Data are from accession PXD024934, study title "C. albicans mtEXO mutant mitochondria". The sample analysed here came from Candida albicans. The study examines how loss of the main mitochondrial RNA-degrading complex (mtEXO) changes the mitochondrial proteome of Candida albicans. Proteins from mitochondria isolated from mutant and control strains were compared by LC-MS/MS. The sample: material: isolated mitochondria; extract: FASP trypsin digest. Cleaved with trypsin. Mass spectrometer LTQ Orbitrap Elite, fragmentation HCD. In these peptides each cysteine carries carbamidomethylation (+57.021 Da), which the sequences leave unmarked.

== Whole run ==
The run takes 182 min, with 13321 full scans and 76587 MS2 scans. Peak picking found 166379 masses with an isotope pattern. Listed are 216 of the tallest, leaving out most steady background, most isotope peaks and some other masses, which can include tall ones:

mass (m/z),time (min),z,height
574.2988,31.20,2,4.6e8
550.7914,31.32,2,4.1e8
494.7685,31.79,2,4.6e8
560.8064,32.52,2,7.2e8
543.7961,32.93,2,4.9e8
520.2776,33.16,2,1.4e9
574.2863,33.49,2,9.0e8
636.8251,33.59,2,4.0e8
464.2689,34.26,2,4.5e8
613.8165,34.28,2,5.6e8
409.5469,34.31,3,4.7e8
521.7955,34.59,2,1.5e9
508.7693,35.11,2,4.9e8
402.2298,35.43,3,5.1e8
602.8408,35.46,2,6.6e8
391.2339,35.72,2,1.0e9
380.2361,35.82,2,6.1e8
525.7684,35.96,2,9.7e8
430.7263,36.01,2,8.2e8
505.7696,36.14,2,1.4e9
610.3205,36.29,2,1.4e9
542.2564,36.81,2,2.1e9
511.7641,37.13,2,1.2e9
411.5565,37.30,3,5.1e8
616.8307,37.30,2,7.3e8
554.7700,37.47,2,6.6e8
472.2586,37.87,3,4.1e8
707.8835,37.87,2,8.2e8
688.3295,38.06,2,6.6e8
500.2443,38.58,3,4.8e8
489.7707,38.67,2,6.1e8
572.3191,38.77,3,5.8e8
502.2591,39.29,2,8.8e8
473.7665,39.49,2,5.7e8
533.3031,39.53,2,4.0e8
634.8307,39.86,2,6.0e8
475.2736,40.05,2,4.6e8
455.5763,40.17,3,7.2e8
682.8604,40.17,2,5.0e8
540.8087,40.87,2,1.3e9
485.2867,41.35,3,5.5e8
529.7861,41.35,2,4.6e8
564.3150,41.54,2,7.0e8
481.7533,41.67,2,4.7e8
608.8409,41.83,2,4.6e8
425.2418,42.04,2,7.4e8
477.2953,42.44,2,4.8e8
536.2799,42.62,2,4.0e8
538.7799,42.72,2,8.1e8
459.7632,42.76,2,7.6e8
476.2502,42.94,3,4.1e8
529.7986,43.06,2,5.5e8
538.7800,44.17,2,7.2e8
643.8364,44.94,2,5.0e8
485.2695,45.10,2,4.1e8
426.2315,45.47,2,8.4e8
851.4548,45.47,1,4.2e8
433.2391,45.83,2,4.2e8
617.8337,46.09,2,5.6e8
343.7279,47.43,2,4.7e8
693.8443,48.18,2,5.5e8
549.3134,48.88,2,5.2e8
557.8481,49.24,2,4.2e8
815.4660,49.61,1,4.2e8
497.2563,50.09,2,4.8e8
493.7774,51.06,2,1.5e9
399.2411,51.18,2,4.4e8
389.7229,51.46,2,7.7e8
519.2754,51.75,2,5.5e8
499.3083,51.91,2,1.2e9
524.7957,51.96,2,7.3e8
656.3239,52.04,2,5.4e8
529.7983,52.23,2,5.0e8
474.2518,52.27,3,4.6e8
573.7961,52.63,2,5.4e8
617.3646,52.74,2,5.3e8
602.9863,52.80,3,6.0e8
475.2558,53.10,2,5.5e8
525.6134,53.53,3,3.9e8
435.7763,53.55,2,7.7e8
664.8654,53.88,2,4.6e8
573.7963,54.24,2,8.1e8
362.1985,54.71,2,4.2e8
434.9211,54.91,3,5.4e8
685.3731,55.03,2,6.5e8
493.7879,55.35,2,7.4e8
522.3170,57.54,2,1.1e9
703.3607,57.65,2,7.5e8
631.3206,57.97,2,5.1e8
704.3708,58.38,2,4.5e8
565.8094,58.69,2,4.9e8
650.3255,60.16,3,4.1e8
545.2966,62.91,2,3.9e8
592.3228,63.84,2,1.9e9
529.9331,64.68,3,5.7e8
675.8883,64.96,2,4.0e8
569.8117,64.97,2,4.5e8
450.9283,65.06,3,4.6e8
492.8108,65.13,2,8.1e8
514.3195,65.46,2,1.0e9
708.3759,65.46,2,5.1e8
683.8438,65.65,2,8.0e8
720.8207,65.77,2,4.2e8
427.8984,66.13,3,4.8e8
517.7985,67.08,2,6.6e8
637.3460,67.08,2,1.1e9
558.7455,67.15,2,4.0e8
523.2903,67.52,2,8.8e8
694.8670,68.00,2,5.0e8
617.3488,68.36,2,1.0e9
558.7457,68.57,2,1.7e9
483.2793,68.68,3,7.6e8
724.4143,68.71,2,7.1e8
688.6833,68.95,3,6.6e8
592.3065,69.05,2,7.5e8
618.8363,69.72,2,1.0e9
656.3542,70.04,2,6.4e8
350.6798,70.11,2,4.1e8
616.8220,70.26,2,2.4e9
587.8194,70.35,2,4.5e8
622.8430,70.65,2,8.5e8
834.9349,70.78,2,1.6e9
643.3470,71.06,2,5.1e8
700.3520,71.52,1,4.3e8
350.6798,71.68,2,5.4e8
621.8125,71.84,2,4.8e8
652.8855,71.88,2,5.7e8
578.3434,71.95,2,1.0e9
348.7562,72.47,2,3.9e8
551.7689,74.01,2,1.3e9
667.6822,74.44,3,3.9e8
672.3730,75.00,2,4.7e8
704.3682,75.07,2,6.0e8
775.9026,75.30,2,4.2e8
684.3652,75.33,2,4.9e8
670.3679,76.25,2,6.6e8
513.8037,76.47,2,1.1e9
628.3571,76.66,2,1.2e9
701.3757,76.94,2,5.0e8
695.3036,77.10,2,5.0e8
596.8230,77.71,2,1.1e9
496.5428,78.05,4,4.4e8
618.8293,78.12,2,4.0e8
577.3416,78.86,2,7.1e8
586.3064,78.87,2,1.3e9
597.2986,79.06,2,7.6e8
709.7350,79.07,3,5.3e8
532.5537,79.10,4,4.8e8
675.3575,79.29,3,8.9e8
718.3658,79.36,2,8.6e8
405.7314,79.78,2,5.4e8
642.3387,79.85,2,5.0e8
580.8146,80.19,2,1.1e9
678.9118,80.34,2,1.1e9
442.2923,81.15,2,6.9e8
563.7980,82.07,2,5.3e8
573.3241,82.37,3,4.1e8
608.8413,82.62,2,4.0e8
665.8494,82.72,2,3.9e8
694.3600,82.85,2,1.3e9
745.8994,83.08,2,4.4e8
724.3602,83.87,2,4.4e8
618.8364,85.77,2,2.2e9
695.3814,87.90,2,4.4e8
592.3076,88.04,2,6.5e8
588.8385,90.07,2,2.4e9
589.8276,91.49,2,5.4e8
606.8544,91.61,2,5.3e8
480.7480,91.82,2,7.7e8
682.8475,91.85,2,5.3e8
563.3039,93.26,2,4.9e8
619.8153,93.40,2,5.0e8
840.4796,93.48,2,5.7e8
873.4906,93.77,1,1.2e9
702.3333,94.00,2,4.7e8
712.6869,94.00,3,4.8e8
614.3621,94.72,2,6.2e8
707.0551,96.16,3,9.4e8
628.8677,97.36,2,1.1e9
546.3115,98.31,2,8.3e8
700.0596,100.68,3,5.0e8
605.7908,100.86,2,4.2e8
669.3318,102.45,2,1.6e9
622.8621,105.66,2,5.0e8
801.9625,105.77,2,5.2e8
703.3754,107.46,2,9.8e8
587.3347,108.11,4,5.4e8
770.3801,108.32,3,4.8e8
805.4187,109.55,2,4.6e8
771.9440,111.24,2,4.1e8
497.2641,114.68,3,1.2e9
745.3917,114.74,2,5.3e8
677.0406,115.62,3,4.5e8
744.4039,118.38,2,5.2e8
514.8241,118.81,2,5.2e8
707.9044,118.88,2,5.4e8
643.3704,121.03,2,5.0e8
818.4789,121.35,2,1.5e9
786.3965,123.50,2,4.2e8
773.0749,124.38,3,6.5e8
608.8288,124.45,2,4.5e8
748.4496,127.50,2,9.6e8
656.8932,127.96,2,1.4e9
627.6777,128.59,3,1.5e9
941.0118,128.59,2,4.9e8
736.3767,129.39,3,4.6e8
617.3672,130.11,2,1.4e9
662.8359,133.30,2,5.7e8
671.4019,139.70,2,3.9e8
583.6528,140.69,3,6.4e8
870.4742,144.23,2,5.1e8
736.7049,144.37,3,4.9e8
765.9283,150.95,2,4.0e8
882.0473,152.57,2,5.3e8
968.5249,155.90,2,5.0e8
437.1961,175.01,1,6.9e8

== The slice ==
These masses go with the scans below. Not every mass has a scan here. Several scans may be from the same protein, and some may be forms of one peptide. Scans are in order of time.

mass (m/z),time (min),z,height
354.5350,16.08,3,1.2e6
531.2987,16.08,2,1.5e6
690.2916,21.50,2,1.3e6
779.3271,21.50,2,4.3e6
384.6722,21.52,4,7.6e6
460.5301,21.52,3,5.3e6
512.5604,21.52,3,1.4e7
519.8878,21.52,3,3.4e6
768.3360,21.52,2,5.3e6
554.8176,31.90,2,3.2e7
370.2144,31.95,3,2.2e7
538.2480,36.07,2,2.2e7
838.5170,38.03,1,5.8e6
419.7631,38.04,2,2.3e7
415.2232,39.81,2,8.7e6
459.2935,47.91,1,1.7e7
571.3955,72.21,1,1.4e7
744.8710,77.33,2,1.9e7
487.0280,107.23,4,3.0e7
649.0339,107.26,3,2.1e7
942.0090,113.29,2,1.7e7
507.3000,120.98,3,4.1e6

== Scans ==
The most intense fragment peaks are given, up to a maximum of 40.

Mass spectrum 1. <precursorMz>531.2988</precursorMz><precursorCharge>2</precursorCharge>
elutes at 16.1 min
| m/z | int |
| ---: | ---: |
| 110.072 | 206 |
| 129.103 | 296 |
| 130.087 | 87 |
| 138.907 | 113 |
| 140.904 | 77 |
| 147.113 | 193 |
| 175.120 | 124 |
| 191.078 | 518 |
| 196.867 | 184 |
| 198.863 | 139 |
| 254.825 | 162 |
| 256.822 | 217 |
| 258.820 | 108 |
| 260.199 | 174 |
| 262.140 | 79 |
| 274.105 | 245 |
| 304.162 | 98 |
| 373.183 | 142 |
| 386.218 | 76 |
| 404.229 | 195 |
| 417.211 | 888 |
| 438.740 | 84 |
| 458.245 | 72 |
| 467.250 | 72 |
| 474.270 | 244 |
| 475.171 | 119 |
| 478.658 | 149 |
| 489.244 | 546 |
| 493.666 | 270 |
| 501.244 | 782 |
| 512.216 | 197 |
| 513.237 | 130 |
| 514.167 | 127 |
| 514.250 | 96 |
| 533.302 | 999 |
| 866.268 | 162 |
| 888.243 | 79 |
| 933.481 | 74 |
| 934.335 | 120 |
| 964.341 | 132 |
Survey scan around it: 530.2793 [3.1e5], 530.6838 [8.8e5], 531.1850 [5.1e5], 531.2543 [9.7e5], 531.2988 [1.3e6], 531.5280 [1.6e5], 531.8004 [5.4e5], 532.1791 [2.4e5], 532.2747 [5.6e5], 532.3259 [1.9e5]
Matched peaks: 110.072 [imm(H)], 129.103 [y1-H2O], 130.087 [y1-NH3], 147.113 [y1], 262.140 [y2], 438.740 [y7^2+], 458.245 [b8^2+], 467.250 [y8^2+]
First choice: KGHLINHDK (probable)

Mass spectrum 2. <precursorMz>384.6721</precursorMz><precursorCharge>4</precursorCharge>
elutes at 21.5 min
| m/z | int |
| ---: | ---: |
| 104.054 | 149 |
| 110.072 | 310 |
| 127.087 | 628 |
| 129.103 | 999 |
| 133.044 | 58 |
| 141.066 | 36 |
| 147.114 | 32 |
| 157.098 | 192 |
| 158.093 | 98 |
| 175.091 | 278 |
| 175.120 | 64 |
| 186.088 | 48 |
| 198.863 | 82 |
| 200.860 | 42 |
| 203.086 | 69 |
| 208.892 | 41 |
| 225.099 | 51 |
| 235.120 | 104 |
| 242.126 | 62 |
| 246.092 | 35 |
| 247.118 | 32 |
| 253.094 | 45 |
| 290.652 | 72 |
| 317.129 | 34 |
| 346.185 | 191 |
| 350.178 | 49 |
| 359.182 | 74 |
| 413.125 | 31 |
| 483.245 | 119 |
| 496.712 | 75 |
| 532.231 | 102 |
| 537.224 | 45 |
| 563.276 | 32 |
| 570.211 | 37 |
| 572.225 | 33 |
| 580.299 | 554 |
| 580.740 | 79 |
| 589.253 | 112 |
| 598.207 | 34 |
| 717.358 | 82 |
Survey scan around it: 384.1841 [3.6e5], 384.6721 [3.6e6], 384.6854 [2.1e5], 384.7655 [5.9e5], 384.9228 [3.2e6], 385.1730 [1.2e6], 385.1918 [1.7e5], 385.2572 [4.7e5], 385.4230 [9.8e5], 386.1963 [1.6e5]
Matched peaks: 104.054 [imm(M)], 110.072 [imm(H)], 129.103 [a2], 133.044 [imm(C(cam))], 157.098 [b2], 158.093 [y1-NH3], 175.091 [int(AM-CO)], 175.120 [y1], 186.088 [int(NA)], 203.086 [int(AM)], 225.099 [int(DH-CO)], 235.120 [int(HP)], 242.126 [y5^2+], 246.092 [int(MN)], 253.094 [int(DH)], 290.652 [y6^2+], 317.129 [int(AMN)], 346.185 [y4], 359.182 [y7^2+], 413.125 [int(CDH)], 483.245 [y5], 496.712 [y9^2+], 532.231 [y10^2+], 563.276 [y6-NH3], 580.299 [y6], 580.740 [y11-NH3^2+], 589.253 [y11^2+], 717.358 [y7]
First choice: GVAMNACDHPHGGGR (secure)

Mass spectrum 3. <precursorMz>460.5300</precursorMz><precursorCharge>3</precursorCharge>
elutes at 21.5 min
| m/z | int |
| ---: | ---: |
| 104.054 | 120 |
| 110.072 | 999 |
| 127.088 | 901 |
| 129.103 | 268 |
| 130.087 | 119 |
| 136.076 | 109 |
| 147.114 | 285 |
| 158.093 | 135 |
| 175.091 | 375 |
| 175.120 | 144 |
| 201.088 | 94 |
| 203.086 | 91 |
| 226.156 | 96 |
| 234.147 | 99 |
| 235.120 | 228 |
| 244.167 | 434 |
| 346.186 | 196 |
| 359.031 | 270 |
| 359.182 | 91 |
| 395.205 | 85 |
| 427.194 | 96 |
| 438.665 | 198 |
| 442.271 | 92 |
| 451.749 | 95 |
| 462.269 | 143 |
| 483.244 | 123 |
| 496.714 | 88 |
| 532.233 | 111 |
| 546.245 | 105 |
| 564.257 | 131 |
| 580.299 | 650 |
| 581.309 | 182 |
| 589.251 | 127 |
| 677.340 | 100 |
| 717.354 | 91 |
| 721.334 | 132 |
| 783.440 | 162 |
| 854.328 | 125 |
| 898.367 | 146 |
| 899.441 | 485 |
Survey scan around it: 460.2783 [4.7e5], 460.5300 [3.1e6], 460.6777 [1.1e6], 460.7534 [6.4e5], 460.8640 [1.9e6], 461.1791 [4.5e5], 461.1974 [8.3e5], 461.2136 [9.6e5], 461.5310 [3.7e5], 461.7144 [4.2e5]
Compared with scan 2, this peptide measures about 156.09 Da lighter. The two peak together, so the shorter may have broken off the longer in the ion source. Recurring here: scan 2's y4, y5, y6, y7, y7^2+, y9^2+, y10^2+ and y11^2+.
Matched peaks: 104.054 [imm(M)], 110.072 [imm(H)], 158.093 [y1-NH3], 175.091 [a2], 175.120 [y1], 203.086 [b2], 346.186 [y4], 359.182 [y7^2+], 483.244 [y5], 496.714 [y9^2+], 532.233 [y10^2+], 580.299 [y6], 589.251 [y11^2+], 717.354 [y7]
First choice: AMNACDHPHGGGR (secure)

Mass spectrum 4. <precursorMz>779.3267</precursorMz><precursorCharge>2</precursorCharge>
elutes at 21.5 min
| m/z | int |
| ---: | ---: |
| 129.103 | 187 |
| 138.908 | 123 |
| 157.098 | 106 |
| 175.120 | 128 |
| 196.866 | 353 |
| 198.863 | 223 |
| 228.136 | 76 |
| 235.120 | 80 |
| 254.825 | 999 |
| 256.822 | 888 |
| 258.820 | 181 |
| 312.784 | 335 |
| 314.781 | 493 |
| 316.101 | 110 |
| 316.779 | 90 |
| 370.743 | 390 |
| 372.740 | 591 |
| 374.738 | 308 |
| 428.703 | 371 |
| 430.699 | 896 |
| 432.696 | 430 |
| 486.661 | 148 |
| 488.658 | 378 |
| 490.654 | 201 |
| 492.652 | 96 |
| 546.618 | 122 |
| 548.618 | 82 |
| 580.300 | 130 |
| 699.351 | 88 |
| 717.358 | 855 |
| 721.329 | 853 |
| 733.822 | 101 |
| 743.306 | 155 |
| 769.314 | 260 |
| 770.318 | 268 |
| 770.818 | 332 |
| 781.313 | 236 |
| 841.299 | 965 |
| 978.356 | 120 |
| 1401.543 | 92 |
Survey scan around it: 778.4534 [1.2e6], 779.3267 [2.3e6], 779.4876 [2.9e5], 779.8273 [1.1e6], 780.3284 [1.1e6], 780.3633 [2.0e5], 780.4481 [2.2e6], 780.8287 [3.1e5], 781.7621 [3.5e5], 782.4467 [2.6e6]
Matched peaks: 129.103 [a2], 157.098 [b2], 175.120 [y1], 228.136 [b3], 580.300 [y6], 717.358 [y7], 770.318 [prec-H2O^2+], 770.818 [prec-NH3^2+], 841.299 [b8], 978.356 [b9]
First choice: GVAMNACDHPHGGGR with a sodium ion in place of a proton (+21.982 Da); the site is not settled (uncertain)

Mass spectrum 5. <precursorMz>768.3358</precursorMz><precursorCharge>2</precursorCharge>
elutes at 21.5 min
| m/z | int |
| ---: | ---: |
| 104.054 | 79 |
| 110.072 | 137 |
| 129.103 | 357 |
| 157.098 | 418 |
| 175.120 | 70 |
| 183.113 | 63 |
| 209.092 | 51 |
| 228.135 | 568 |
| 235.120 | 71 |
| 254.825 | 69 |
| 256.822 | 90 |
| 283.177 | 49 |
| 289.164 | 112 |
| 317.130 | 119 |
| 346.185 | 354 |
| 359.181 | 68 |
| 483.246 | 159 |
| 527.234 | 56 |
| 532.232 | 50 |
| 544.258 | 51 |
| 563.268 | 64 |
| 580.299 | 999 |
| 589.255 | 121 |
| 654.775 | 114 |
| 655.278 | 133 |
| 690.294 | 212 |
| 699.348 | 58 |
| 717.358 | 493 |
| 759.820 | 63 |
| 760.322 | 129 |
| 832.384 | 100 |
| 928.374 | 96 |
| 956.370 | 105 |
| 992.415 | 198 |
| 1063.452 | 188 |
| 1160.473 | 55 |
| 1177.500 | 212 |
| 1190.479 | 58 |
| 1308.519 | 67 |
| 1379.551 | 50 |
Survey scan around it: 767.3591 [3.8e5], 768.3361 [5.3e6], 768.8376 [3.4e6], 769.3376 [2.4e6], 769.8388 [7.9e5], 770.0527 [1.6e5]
The same neutral mass as scan 2, in a different charge state and at about the same time. The peaks in common include scan 2's b2, y1, y4, y5, y6, y7, y10^2+ and y11^2+.
Matched peaks: 104.054 [imm(M)], 110.072 [imm(H)], 129.103 [a2], 157.098 [b2], 175.120 [y1], 228.135 [b3], 235.120 [int(HP)], 289.164 [y3], 317.130 [int(AMN)], 346.185 [y4], 359.181 [b4], 483.246 [y5], 527.234 [b6-NH3], 532.232 [y10^2+], 544.258 [b6], 563.268 [y6-NH3], 580.299 [y6], 589.255 [y11^2+], 654.775 [y12^2+], 655.278 [y12^2+ isotope], 690.294 [y13^2+], 717.358 [y7], 759.820 [prec-NH3^2+], 832.384 [y8], 956.370 [b9], 992.415 [y9], 1063.452 [y10], 1160.473 [y11-NH3], 1177.500 [y11], 1190.479 [b11]
First choice: GVAMNACDHPHGGGR (secure)

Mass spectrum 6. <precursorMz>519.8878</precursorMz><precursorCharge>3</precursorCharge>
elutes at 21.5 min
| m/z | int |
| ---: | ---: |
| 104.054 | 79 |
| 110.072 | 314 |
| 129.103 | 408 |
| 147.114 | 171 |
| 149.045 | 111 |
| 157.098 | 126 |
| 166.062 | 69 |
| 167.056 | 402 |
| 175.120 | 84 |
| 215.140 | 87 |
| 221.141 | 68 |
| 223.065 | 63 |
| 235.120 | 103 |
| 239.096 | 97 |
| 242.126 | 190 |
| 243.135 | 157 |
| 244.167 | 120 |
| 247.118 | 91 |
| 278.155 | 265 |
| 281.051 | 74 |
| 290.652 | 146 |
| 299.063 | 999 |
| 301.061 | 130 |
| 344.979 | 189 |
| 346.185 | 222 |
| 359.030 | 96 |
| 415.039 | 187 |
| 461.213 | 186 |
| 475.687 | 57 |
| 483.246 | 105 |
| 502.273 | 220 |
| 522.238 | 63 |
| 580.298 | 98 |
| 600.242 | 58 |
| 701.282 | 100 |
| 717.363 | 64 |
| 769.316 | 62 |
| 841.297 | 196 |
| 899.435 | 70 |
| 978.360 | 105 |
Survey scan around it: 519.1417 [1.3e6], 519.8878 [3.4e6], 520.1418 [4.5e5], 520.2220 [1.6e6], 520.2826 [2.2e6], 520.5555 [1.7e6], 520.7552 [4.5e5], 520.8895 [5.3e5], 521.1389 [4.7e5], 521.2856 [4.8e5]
Against scan 2, the neutral mass is about 21.98 Da heavier. The peaks in common include that scan's b2, y1, y4, y5, y5^2+, y6, y6^2+ and y7. Shifted by that mass, divided by the ion's charge: that scan's y11^2+ to 600.242.
Matched peaks: 104.054 [imm(M)], 110.072 [imm(H)], 129.103 [a2], 157.098 [b2], 175.120 [y1], 242.126 [y5^2+], 290.652 [y6^2+], 346.185 [y4], 483.246 [y5], 580.298 [y6], 600.242 [y11^2+], 701.282 [y13^2+], 717.363 [y7], 841.297 [b8], 978.360 [b9]
First choice: GVAMNACDHPHGGGR and a sodium ion in place of a proton (+21.982 Da), position not fixed by the fragments (probable)

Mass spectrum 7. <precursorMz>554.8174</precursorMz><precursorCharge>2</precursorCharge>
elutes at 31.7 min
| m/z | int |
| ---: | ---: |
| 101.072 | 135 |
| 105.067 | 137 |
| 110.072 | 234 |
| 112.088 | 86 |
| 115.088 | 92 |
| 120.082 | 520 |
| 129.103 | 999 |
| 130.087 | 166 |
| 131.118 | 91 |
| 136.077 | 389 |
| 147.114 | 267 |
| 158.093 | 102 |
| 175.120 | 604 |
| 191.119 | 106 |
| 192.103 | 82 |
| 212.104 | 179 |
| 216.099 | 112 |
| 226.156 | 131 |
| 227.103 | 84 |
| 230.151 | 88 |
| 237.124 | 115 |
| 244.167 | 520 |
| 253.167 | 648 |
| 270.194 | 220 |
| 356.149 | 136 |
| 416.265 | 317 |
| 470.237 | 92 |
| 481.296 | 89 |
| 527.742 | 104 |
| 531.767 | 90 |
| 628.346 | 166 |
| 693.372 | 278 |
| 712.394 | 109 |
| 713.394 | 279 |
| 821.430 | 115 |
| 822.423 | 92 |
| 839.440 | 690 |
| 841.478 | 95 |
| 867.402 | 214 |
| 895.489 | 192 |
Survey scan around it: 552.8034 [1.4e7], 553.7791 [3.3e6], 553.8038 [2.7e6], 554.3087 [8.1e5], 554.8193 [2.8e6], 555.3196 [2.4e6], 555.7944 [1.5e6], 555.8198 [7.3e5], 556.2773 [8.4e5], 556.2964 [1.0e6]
Matched peaks: 101.072 [imm(Q)], 112.088 [imm(R-NH3)], 158.093 [y1-NH3], 175.120 [y1], 253.167 [b2-NH3], 270.194 [b2], 416.265 [y3], 481.296 [b4], 628.346 [y5], 693.372 [b6], 821.430 [b7], 822.423 [y7-NH3], 839.440 [y7]
First choice: LRPNPDQIR (secure)

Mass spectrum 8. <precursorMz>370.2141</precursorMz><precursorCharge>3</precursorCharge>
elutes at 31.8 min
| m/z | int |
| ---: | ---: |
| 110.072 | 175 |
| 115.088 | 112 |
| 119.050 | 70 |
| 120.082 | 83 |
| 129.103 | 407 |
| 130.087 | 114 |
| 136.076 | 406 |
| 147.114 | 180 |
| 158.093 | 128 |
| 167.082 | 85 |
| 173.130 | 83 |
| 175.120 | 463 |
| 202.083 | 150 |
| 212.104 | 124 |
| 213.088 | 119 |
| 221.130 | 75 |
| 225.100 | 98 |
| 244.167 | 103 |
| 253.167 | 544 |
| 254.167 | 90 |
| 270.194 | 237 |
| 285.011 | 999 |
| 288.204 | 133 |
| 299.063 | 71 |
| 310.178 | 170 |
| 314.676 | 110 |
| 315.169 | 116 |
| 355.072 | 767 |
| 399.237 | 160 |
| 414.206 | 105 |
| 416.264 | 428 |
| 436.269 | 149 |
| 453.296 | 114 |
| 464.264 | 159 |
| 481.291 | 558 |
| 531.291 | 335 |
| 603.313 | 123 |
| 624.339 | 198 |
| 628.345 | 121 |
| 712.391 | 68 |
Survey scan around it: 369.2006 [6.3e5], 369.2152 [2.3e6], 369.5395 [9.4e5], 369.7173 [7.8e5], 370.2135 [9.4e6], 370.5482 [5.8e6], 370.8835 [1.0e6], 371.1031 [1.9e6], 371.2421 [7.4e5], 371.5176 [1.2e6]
The same neutral mass as scan 7, at another charge and at about the same time. Recurring here: scan 7's b2, b4, y1, y3 and y5.
Matched peaks: 158.093 [y1-NH3], 175.120 [y1], 253.167 [b2-NH3], 270.194 [b2], 288.204 [y2], 314.676 [y5^2+], 399.237 [y3-NH3], 416.264 [y3], 453.296 [a4], 464.264 [b4-NH3], 481.291 [b4], 531.291 [y4], 628.345 [y5]
First choice: LRPNPDQIR (secure)

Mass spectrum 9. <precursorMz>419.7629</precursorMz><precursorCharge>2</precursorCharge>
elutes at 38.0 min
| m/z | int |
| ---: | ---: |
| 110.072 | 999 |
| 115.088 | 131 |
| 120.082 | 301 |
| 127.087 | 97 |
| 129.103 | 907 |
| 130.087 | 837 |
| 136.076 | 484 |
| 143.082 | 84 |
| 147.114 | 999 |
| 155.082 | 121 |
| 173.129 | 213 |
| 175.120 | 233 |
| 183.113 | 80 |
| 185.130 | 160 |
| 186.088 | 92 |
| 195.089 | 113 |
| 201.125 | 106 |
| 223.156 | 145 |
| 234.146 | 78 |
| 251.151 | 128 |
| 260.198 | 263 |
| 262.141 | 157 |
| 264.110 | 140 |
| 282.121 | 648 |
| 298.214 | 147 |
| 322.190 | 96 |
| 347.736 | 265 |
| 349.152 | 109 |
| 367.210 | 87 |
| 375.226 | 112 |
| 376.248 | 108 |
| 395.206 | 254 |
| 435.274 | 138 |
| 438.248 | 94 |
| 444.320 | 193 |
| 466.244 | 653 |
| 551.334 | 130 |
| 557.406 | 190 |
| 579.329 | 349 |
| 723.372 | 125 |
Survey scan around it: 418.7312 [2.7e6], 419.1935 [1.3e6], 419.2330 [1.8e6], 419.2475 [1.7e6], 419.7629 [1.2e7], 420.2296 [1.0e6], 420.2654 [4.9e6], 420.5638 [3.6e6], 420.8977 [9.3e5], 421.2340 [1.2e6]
Matched peaks: 110.072 [imm(H)], 129.103 [y1-H2O], 130.087 [y1-NH3], 147.114 [y1], 185.130 [int(IA)], 195.089 [int(GH)], 223.156 [int(HI-CO)], 251.151 [int(HI)], 260.198 [y2], 264.110 [b3-H2O], 282.121 [b3], 298.214 [int(IAL)], 322.190 [int(HIA)], 347.736 [y6^2+], 367.210 [a4], 376.248 [y7^2+], 395.206 [b4], 435.274 [int(HIAL)], 438.248 [a5], 444.320 [y4], 466.244 [b5], 551.334 [a6], 557.406 [y5], 579.329 [b6]
First choice: SGHIALLK (secure)

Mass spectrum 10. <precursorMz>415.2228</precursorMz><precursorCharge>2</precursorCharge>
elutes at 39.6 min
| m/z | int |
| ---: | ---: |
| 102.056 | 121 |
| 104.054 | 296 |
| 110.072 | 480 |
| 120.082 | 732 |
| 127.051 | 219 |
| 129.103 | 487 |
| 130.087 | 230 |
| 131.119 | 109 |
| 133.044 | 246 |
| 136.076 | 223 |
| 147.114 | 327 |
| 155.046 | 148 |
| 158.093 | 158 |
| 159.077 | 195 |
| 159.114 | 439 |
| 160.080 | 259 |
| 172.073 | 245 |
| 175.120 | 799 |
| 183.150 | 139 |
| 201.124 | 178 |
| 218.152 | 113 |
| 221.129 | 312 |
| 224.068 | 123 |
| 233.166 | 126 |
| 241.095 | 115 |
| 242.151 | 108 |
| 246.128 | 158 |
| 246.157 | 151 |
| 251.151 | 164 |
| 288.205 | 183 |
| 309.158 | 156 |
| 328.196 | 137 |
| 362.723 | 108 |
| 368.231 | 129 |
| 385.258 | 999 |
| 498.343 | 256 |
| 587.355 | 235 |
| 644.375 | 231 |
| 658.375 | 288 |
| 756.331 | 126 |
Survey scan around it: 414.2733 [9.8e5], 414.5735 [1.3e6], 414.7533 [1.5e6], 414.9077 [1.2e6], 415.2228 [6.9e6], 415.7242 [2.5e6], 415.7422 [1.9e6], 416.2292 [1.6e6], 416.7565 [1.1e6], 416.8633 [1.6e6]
Matched peaks: 133.044 [imm(C(cam))], 155.046 [b2-NH3], 158.093 [y1-NH3], 172.073 [b2], 175.120 [y1], 288.205 [y2], 368.231 [y3-NH3], 385.258 [y3], 498.343 [y4], 658.375 [y5]
First choice: GNCLPLR (secure)

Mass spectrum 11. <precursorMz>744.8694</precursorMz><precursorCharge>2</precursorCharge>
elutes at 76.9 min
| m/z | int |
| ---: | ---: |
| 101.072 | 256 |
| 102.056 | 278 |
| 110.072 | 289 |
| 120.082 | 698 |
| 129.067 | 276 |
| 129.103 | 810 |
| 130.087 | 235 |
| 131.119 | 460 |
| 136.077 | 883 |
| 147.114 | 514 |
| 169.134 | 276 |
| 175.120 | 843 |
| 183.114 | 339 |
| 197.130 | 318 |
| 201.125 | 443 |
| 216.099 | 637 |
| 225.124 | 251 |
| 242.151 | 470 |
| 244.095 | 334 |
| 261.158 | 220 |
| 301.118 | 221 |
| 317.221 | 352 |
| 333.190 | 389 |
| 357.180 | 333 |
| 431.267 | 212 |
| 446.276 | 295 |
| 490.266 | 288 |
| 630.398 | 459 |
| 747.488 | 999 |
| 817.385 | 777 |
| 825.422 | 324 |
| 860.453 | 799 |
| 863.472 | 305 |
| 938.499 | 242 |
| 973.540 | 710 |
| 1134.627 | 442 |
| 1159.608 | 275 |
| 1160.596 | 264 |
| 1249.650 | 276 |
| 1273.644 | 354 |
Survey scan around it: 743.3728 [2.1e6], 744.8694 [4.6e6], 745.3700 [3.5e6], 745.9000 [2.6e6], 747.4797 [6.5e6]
Matched peaks: 102.056 [imm(E)], 175.120 [y1], 216.099 [b2], 301.118 [int(NGE)], 333.190 [y3], 446.276 [y4], 630.398 [y6], 860.453 [y8], 973.540 [y9], 1159.608 [y11], 1273.644 [y12]
First choice: TNNGEIDDALLSAR (secure)

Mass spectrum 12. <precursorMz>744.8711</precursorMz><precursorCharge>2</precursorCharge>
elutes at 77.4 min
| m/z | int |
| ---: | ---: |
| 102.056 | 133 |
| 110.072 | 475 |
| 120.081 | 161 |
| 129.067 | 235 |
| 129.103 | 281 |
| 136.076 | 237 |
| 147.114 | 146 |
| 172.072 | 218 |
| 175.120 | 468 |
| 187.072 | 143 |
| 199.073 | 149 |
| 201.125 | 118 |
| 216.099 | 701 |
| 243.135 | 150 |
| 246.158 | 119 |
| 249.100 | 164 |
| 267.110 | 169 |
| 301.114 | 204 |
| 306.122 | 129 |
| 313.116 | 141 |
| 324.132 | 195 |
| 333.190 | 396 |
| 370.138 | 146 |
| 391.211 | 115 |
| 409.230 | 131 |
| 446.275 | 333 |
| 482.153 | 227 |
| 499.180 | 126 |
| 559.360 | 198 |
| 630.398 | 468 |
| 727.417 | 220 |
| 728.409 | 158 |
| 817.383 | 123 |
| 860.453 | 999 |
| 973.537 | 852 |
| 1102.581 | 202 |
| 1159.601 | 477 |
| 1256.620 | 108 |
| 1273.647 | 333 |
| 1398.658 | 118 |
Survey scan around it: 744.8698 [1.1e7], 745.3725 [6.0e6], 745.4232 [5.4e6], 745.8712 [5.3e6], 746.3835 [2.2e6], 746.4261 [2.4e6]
The same precursor as scan 11. The peaks in common include that scan's y1, y3, y4, y6, y8, y9, y11 and y12.
Matched peaks: 102.056 [imm(E)], 172.072 [int(NG)], 175.120 [y1], 187.072 [int(GE)], 199.073 [b2-NH3], 201.125 [int(LS)], 216.099 [b2], 243.135 [int(EI)], 246.158 [y2], 301.114 [int(NGE)], 313.116 [b3-NH3], 333.190 [y3], 370.138 [b4-NH3], 446.275 [y4], 499.180 [b5-NH3], 559.360 [y5], 630.398 [y6], 727.417 [y7-H2O], 860.453 [y8], 973.537 [y9], 1102.581 [y10], 1159.601 [y11], 1256.620 [y12-NH3], 1273.647 [y12]
First choice: TNNGEIDDALLSAR (secure)

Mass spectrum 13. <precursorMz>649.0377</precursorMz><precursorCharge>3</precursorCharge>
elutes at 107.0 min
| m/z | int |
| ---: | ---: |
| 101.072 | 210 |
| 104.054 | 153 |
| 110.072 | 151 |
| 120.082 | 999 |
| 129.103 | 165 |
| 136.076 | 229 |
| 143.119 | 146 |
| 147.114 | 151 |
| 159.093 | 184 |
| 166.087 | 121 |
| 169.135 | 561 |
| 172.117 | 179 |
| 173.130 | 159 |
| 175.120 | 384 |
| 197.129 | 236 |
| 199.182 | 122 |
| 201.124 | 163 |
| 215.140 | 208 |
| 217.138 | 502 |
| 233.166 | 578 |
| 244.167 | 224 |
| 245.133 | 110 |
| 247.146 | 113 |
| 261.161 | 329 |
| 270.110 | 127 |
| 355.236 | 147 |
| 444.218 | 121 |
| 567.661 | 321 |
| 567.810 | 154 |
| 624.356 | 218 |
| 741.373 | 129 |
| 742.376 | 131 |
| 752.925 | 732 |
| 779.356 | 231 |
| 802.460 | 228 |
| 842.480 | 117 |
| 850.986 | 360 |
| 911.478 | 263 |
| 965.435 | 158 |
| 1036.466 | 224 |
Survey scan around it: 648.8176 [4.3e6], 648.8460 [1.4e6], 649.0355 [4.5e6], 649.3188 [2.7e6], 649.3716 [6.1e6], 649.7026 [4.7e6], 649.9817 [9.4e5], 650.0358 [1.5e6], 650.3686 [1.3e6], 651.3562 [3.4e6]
Matched peaks: 104.054 [imm(M)], 110.072 [imm(H)], 175.120 [y1], 217.138 [a2], 245.133 [b2], 270.110 [int(PGD)], 444.218 [y4], 567.661 [y16^3+], 567.810 [y10^2+], 624.356 [y11^2+], 752.925 [y14^2+], 802.460 [y15^2+], 842.480 [y16-NH3^2+], 850.986 [y16^2+]
First choice: MLPVGSIIHNIGLRPGDR (probable)

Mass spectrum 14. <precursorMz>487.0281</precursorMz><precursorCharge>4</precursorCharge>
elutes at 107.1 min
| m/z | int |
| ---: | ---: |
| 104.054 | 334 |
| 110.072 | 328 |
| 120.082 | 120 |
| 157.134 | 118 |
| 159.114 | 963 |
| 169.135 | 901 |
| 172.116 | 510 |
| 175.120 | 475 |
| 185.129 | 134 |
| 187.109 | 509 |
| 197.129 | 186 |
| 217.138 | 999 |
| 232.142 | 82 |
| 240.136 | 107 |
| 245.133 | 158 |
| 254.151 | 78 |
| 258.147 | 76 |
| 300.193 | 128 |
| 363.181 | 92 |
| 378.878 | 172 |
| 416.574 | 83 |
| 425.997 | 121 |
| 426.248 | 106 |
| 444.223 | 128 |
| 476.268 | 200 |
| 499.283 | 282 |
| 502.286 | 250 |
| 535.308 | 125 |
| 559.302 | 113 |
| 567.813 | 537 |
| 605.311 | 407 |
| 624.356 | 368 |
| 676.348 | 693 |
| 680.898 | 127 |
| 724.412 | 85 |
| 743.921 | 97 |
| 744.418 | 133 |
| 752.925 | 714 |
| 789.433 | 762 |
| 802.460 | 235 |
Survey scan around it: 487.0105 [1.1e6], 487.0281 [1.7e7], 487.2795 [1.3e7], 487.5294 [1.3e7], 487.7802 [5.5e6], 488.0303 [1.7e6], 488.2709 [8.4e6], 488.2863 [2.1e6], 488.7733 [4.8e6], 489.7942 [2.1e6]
The same neutral mass as scan 13, in a different charge state and at about the same time. The peaks in common include scan 13's b2, y1, y4, y10^2+, y11^2+, y14^2+ and y15^2+.
Matched peaks: 104.054 [imm(M)], 110.072 [imm(H)], 169.135 [int(PV-CO)], 175.120 [y1], 197.129 [int(PV)], 217.138 [a2], 240.136 [int(GSI-H2O)], 245.133 [b2], 254.151 [int(PVG)], 258.147 [int(GSI)], 378.878 [y10^3+], 416.574 [y11^3+], 425.997 [y16^4+], 426.248 [y16^4+ isotope], 444.223 [y4], 499.283 [y9^2+], 502.286 [y14^3+], 535.308 [y15^3+], 559.302 [y10-NH3^2+], 567.813 [y10^2+], 624.356 [y11^2+], 680.898 [y12^2+], 724.412 [y13^2+], 743.921 [y14-H2O^2+], 744.418 [y14-NH3^2+], 752.925 [y14^2+], 802.460 [y15^2+]
First choice: MLPVGSIIHNIGLRPGDR (secure)

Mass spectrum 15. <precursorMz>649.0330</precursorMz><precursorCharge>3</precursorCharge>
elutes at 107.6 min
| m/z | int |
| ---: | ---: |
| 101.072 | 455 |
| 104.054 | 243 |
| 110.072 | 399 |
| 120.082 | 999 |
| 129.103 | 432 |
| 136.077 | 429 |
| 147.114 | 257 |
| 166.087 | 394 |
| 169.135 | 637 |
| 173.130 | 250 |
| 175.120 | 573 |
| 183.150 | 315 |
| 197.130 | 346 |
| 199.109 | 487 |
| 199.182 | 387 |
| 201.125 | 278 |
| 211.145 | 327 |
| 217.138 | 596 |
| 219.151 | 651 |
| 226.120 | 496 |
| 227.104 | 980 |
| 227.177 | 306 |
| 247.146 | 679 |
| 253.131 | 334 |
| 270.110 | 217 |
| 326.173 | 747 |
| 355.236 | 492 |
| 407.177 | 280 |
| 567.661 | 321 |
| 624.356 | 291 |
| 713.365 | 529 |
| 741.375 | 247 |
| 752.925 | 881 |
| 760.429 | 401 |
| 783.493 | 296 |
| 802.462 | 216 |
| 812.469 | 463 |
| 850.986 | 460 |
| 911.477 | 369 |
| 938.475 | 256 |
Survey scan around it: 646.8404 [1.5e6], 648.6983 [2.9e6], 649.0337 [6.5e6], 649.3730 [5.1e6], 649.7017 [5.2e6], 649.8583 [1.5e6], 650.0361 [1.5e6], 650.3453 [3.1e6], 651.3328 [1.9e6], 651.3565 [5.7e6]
Same neutral mass as scan 14, in a different charge state and at about the same time. The peaks in common include scan 14's y1, y11^2+, y14^2+ and y15^2+.
Matched peaks: 104.054 [imm(M)], 110.072 [imm(H)], 175.120 [y1], 217.138 [a2], 270.110 [int(PGD)], 567.661 [y16^3+], 624.356 [y11^2+], 752.925 [y14^2+], 802.462 [y15^2+], 850.986 [y16^2+]
First choice: MLPVGSIIHNIGLRPGDR (probable)

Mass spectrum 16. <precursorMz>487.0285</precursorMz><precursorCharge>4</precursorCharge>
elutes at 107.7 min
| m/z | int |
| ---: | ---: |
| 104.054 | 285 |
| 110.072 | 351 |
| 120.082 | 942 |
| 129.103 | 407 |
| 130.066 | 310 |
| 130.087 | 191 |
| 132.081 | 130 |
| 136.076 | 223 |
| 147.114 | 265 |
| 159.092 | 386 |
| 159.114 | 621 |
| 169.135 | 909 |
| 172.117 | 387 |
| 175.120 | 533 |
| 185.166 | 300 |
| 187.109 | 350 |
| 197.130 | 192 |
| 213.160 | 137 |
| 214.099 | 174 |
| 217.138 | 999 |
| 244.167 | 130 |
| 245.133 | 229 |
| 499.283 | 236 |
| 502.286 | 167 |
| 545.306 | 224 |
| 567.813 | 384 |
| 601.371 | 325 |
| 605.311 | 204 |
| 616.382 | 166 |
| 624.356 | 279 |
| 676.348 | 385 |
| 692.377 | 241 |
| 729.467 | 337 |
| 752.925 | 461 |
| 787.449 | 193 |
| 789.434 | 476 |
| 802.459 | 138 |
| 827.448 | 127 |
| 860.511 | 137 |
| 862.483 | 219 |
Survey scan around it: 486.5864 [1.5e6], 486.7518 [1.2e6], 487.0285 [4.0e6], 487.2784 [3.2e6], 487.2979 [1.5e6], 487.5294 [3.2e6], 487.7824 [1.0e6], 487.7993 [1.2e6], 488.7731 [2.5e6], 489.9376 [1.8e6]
Same precursor as scan 14. The peaks in common include that scan's b2, y1, y9^2+, y10^2+, y11^2+, y14^2+, y14^3+ and y15^2+.
Matched peaks: 104.054 [imm(M)], 110.072 [imm(H)], 175.120 [y1], 214.099 [y4-NH3^2+], 217.138 [a2], 245.133 [b2], 499.283 [y9^2+], 502.286 [y14^3+], 567.813 [y10^2+], 624.356 [y11^2+], 752.925 [y14^2+], 802.459 [y15^2+]
First choice: MLPVGSIIHNIGLRPGDR (probable)

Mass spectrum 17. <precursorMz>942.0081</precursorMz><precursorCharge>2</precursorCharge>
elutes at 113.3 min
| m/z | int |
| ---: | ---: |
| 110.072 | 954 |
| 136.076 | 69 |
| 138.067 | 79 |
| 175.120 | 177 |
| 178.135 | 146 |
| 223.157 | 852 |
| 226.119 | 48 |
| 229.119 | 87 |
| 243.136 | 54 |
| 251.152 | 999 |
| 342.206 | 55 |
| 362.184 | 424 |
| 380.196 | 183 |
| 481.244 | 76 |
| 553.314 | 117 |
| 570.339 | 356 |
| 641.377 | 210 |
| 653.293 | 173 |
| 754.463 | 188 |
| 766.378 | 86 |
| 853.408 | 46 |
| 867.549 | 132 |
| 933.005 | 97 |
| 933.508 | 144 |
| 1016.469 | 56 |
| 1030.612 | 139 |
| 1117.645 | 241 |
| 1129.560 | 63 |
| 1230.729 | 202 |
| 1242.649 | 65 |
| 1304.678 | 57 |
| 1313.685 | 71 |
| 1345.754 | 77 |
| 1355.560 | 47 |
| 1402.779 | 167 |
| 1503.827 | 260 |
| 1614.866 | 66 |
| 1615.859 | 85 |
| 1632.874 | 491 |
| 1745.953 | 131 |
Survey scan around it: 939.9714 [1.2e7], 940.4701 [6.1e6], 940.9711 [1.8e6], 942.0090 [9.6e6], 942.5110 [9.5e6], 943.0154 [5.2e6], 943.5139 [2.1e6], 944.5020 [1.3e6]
Matched peaks: 110.072 [imm(H)], 136.076 [imm(Y)], 175.120 [y1], 223.157 [a2], 226.119 [int(PQ)], 229.119 [int(DL)], 243.136 [int(LE)], 251.152 [b2], 362.184 [b3-H2O], 380.196 [b3], 481.244 [b4], 553.314 [y5-NH3], 570.339 [y5], 641.377 [y6], 653.293 [b6], 754.463 [y7], 766.378 [b7], 853.408 [b8], 867.549 [y8], 933.005 [prec-H2O^2+], 933.508 [prec-H2O^2+ isotope], 1016.469 [b9], 1030.612 [y9], 1117.645 [y10], 1129.560 [b10], 1230.729 [y11], 1242.649 [b11], 1313.685 [b12], 1345.754 [y12], 1402.779 [y13], 1503.827 [y14], 1614.866 [y15-H2O], 1615.859 [y15-H2O isotope], 1632.874 [y15], 1745.953 [y16]
First choice: HLETGDLSYILAPQGLR (secure)

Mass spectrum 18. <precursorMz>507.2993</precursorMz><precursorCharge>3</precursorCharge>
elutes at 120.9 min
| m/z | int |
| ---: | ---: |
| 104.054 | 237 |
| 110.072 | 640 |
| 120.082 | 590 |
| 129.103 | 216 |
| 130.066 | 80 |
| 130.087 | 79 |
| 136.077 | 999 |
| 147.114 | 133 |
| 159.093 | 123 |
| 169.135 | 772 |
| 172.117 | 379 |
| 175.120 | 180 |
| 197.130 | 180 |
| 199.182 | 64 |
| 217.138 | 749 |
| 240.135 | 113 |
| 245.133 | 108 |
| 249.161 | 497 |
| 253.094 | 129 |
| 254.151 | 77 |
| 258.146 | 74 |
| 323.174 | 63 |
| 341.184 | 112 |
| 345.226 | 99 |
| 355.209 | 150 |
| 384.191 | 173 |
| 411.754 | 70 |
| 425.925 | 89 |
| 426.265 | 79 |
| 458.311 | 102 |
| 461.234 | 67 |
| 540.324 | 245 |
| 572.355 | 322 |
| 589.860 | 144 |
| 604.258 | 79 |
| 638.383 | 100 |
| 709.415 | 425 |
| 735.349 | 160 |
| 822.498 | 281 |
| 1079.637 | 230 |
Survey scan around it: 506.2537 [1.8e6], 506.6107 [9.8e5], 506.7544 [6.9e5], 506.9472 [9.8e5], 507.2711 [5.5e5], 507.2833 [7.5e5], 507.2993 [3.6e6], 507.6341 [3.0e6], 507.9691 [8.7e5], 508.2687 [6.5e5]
Against scan 15, the neutral mass is about 425.20 Da lighter. Shared peaks include scan 15's y1. Moved by the same mass, divided by the ion's charge: that scan's y11^2+ to 411.754 (y7^2+ here), y14^2+ to 540.324 (y10^2+ here), y15^2+ to 589.860 (y11^2+ here), y16^2+ to 638.383 (y12^2+ here), y16^3+ to 425.925 (y12^3+ here).
Matched peaks: 104.054 [imm(M)], 110.072 [imm(H)], 169.135 [int(PV-CO)], 175.120 [y1], 197.130 [int(PV)], 217.138 [a2], 240.135 [int(GSI-H2O)], 245.133 [b2], 254.151 [int(PVG)], 258.146 [int(GSI)], 341.184 [int(PVGS)], 345.226 [y3], 355.209 [y6^2+], 411.754 [y7^2+], 425.925 [y12^3+], 458.311 [y4], 540.324 [y10^2+], 572.355 [y5], 589.860 [y11^2+], 638.383 [y12^2+], 709.415 [y6], 822.498 [y7], 1079.637 [y10]
First choice: MLPVGSIIHNIGLR (secure)

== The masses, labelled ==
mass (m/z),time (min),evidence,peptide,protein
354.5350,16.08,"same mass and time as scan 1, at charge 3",KGHLINHDK,Large ribosomal subunit protein uL2m (Q5A7P6)
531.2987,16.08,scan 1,KGHLINHDK,Large ribosomal subunit protein uL2m (Q5A7P6)
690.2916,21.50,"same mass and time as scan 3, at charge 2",AMNACDHPHGGGR,Large ribosomal subunit protein uL2m (Q5A7P6)
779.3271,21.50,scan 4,"GVAMNACDHPHGGGR and a sodium ion in place of a proton (+21.982 Da), position not fixed by the fragments (only a guess)","Large ribosomal subunit protein uL2m (Q5A7P6), if the peptide is right"
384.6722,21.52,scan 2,GVAMNACDHPHGGGR,Large ribosomal subunit protein uL2m (Q5A7P6)
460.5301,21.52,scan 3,AMNACDHPHGGGR,Large ribosomal subunit protein uL2m (Q5A7P6)
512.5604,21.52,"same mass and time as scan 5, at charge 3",GVAMNACDHPHGGGR,Large ribosomal subunit protein uL2m (Q5A7P6)
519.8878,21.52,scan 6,GVAMNACDHPHGGGR with a sodium ion in place of a proton (+21.982 Da) (unlocalised),Large ribosomal subunit protein uL2m (Q5A7P6)
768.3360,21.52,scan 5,GVAMNACDHPHGGGR,Large ribosomal subunit protein uL2m (Q5A7P6)
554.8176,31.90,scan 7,LRPNPDQIR,Large ribosomal subunit protein uL2m (Q5A7P6)
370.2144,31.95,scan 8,LRPNPDQIR,Large ribosomal subunit protein uL2m (Q5A7P6)
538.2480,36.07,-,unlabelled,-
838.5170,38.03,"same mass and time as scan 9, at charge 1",SGHIALLK,Large ribosomal subunit protein uL2m (Q5A7P6)
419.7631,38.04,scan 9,SGHIALLK,Large ribosomal subunit protein uL2m (Q5A7P6)
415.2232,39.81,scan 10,GNCLPLR,Large ribosomal subunit protein uL2m (Q5A7P6)
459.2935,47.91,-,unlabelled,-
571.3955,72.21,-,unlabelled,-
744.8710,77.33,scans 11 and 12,TNNGEIDDALLSAR,Large ribosomal subunit protein uL2m (Q5A7P6)
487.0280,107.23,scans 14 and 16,MLPVGSIIHNIGLRPGDR,Large ribosomal subunit protein uL2m (Q5A7P6)
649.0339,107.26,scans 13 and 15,MLPVGSIIHNIGLRPGDR,Large ribosomal subunit protein uL2m (Q5A7P6)
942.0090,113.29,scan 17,HLETGDLSYILAPQGLR,Large ribosomal subunit protein uL2m (Q5A7P6)
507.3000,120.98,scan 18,MLPVGSIIHNIGLR,Large ribosomal subunit protein uL2m (Q5A7P6)

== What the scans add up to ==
- Scans 1, 2, 3, 5, 6, 7, 8, 9, 10, 11, 12, 13, 14, 15, 16, 17 and 18: 10 peptides of Large ribosomal subunit protein uL2m (CAALFM_C300450CA, Q5A7P6). These scans cover residues 148-172, 195-208, 213-237, 310-324, 347-355 and 358-366 of its 368 residues. Scan 4 may belong here too.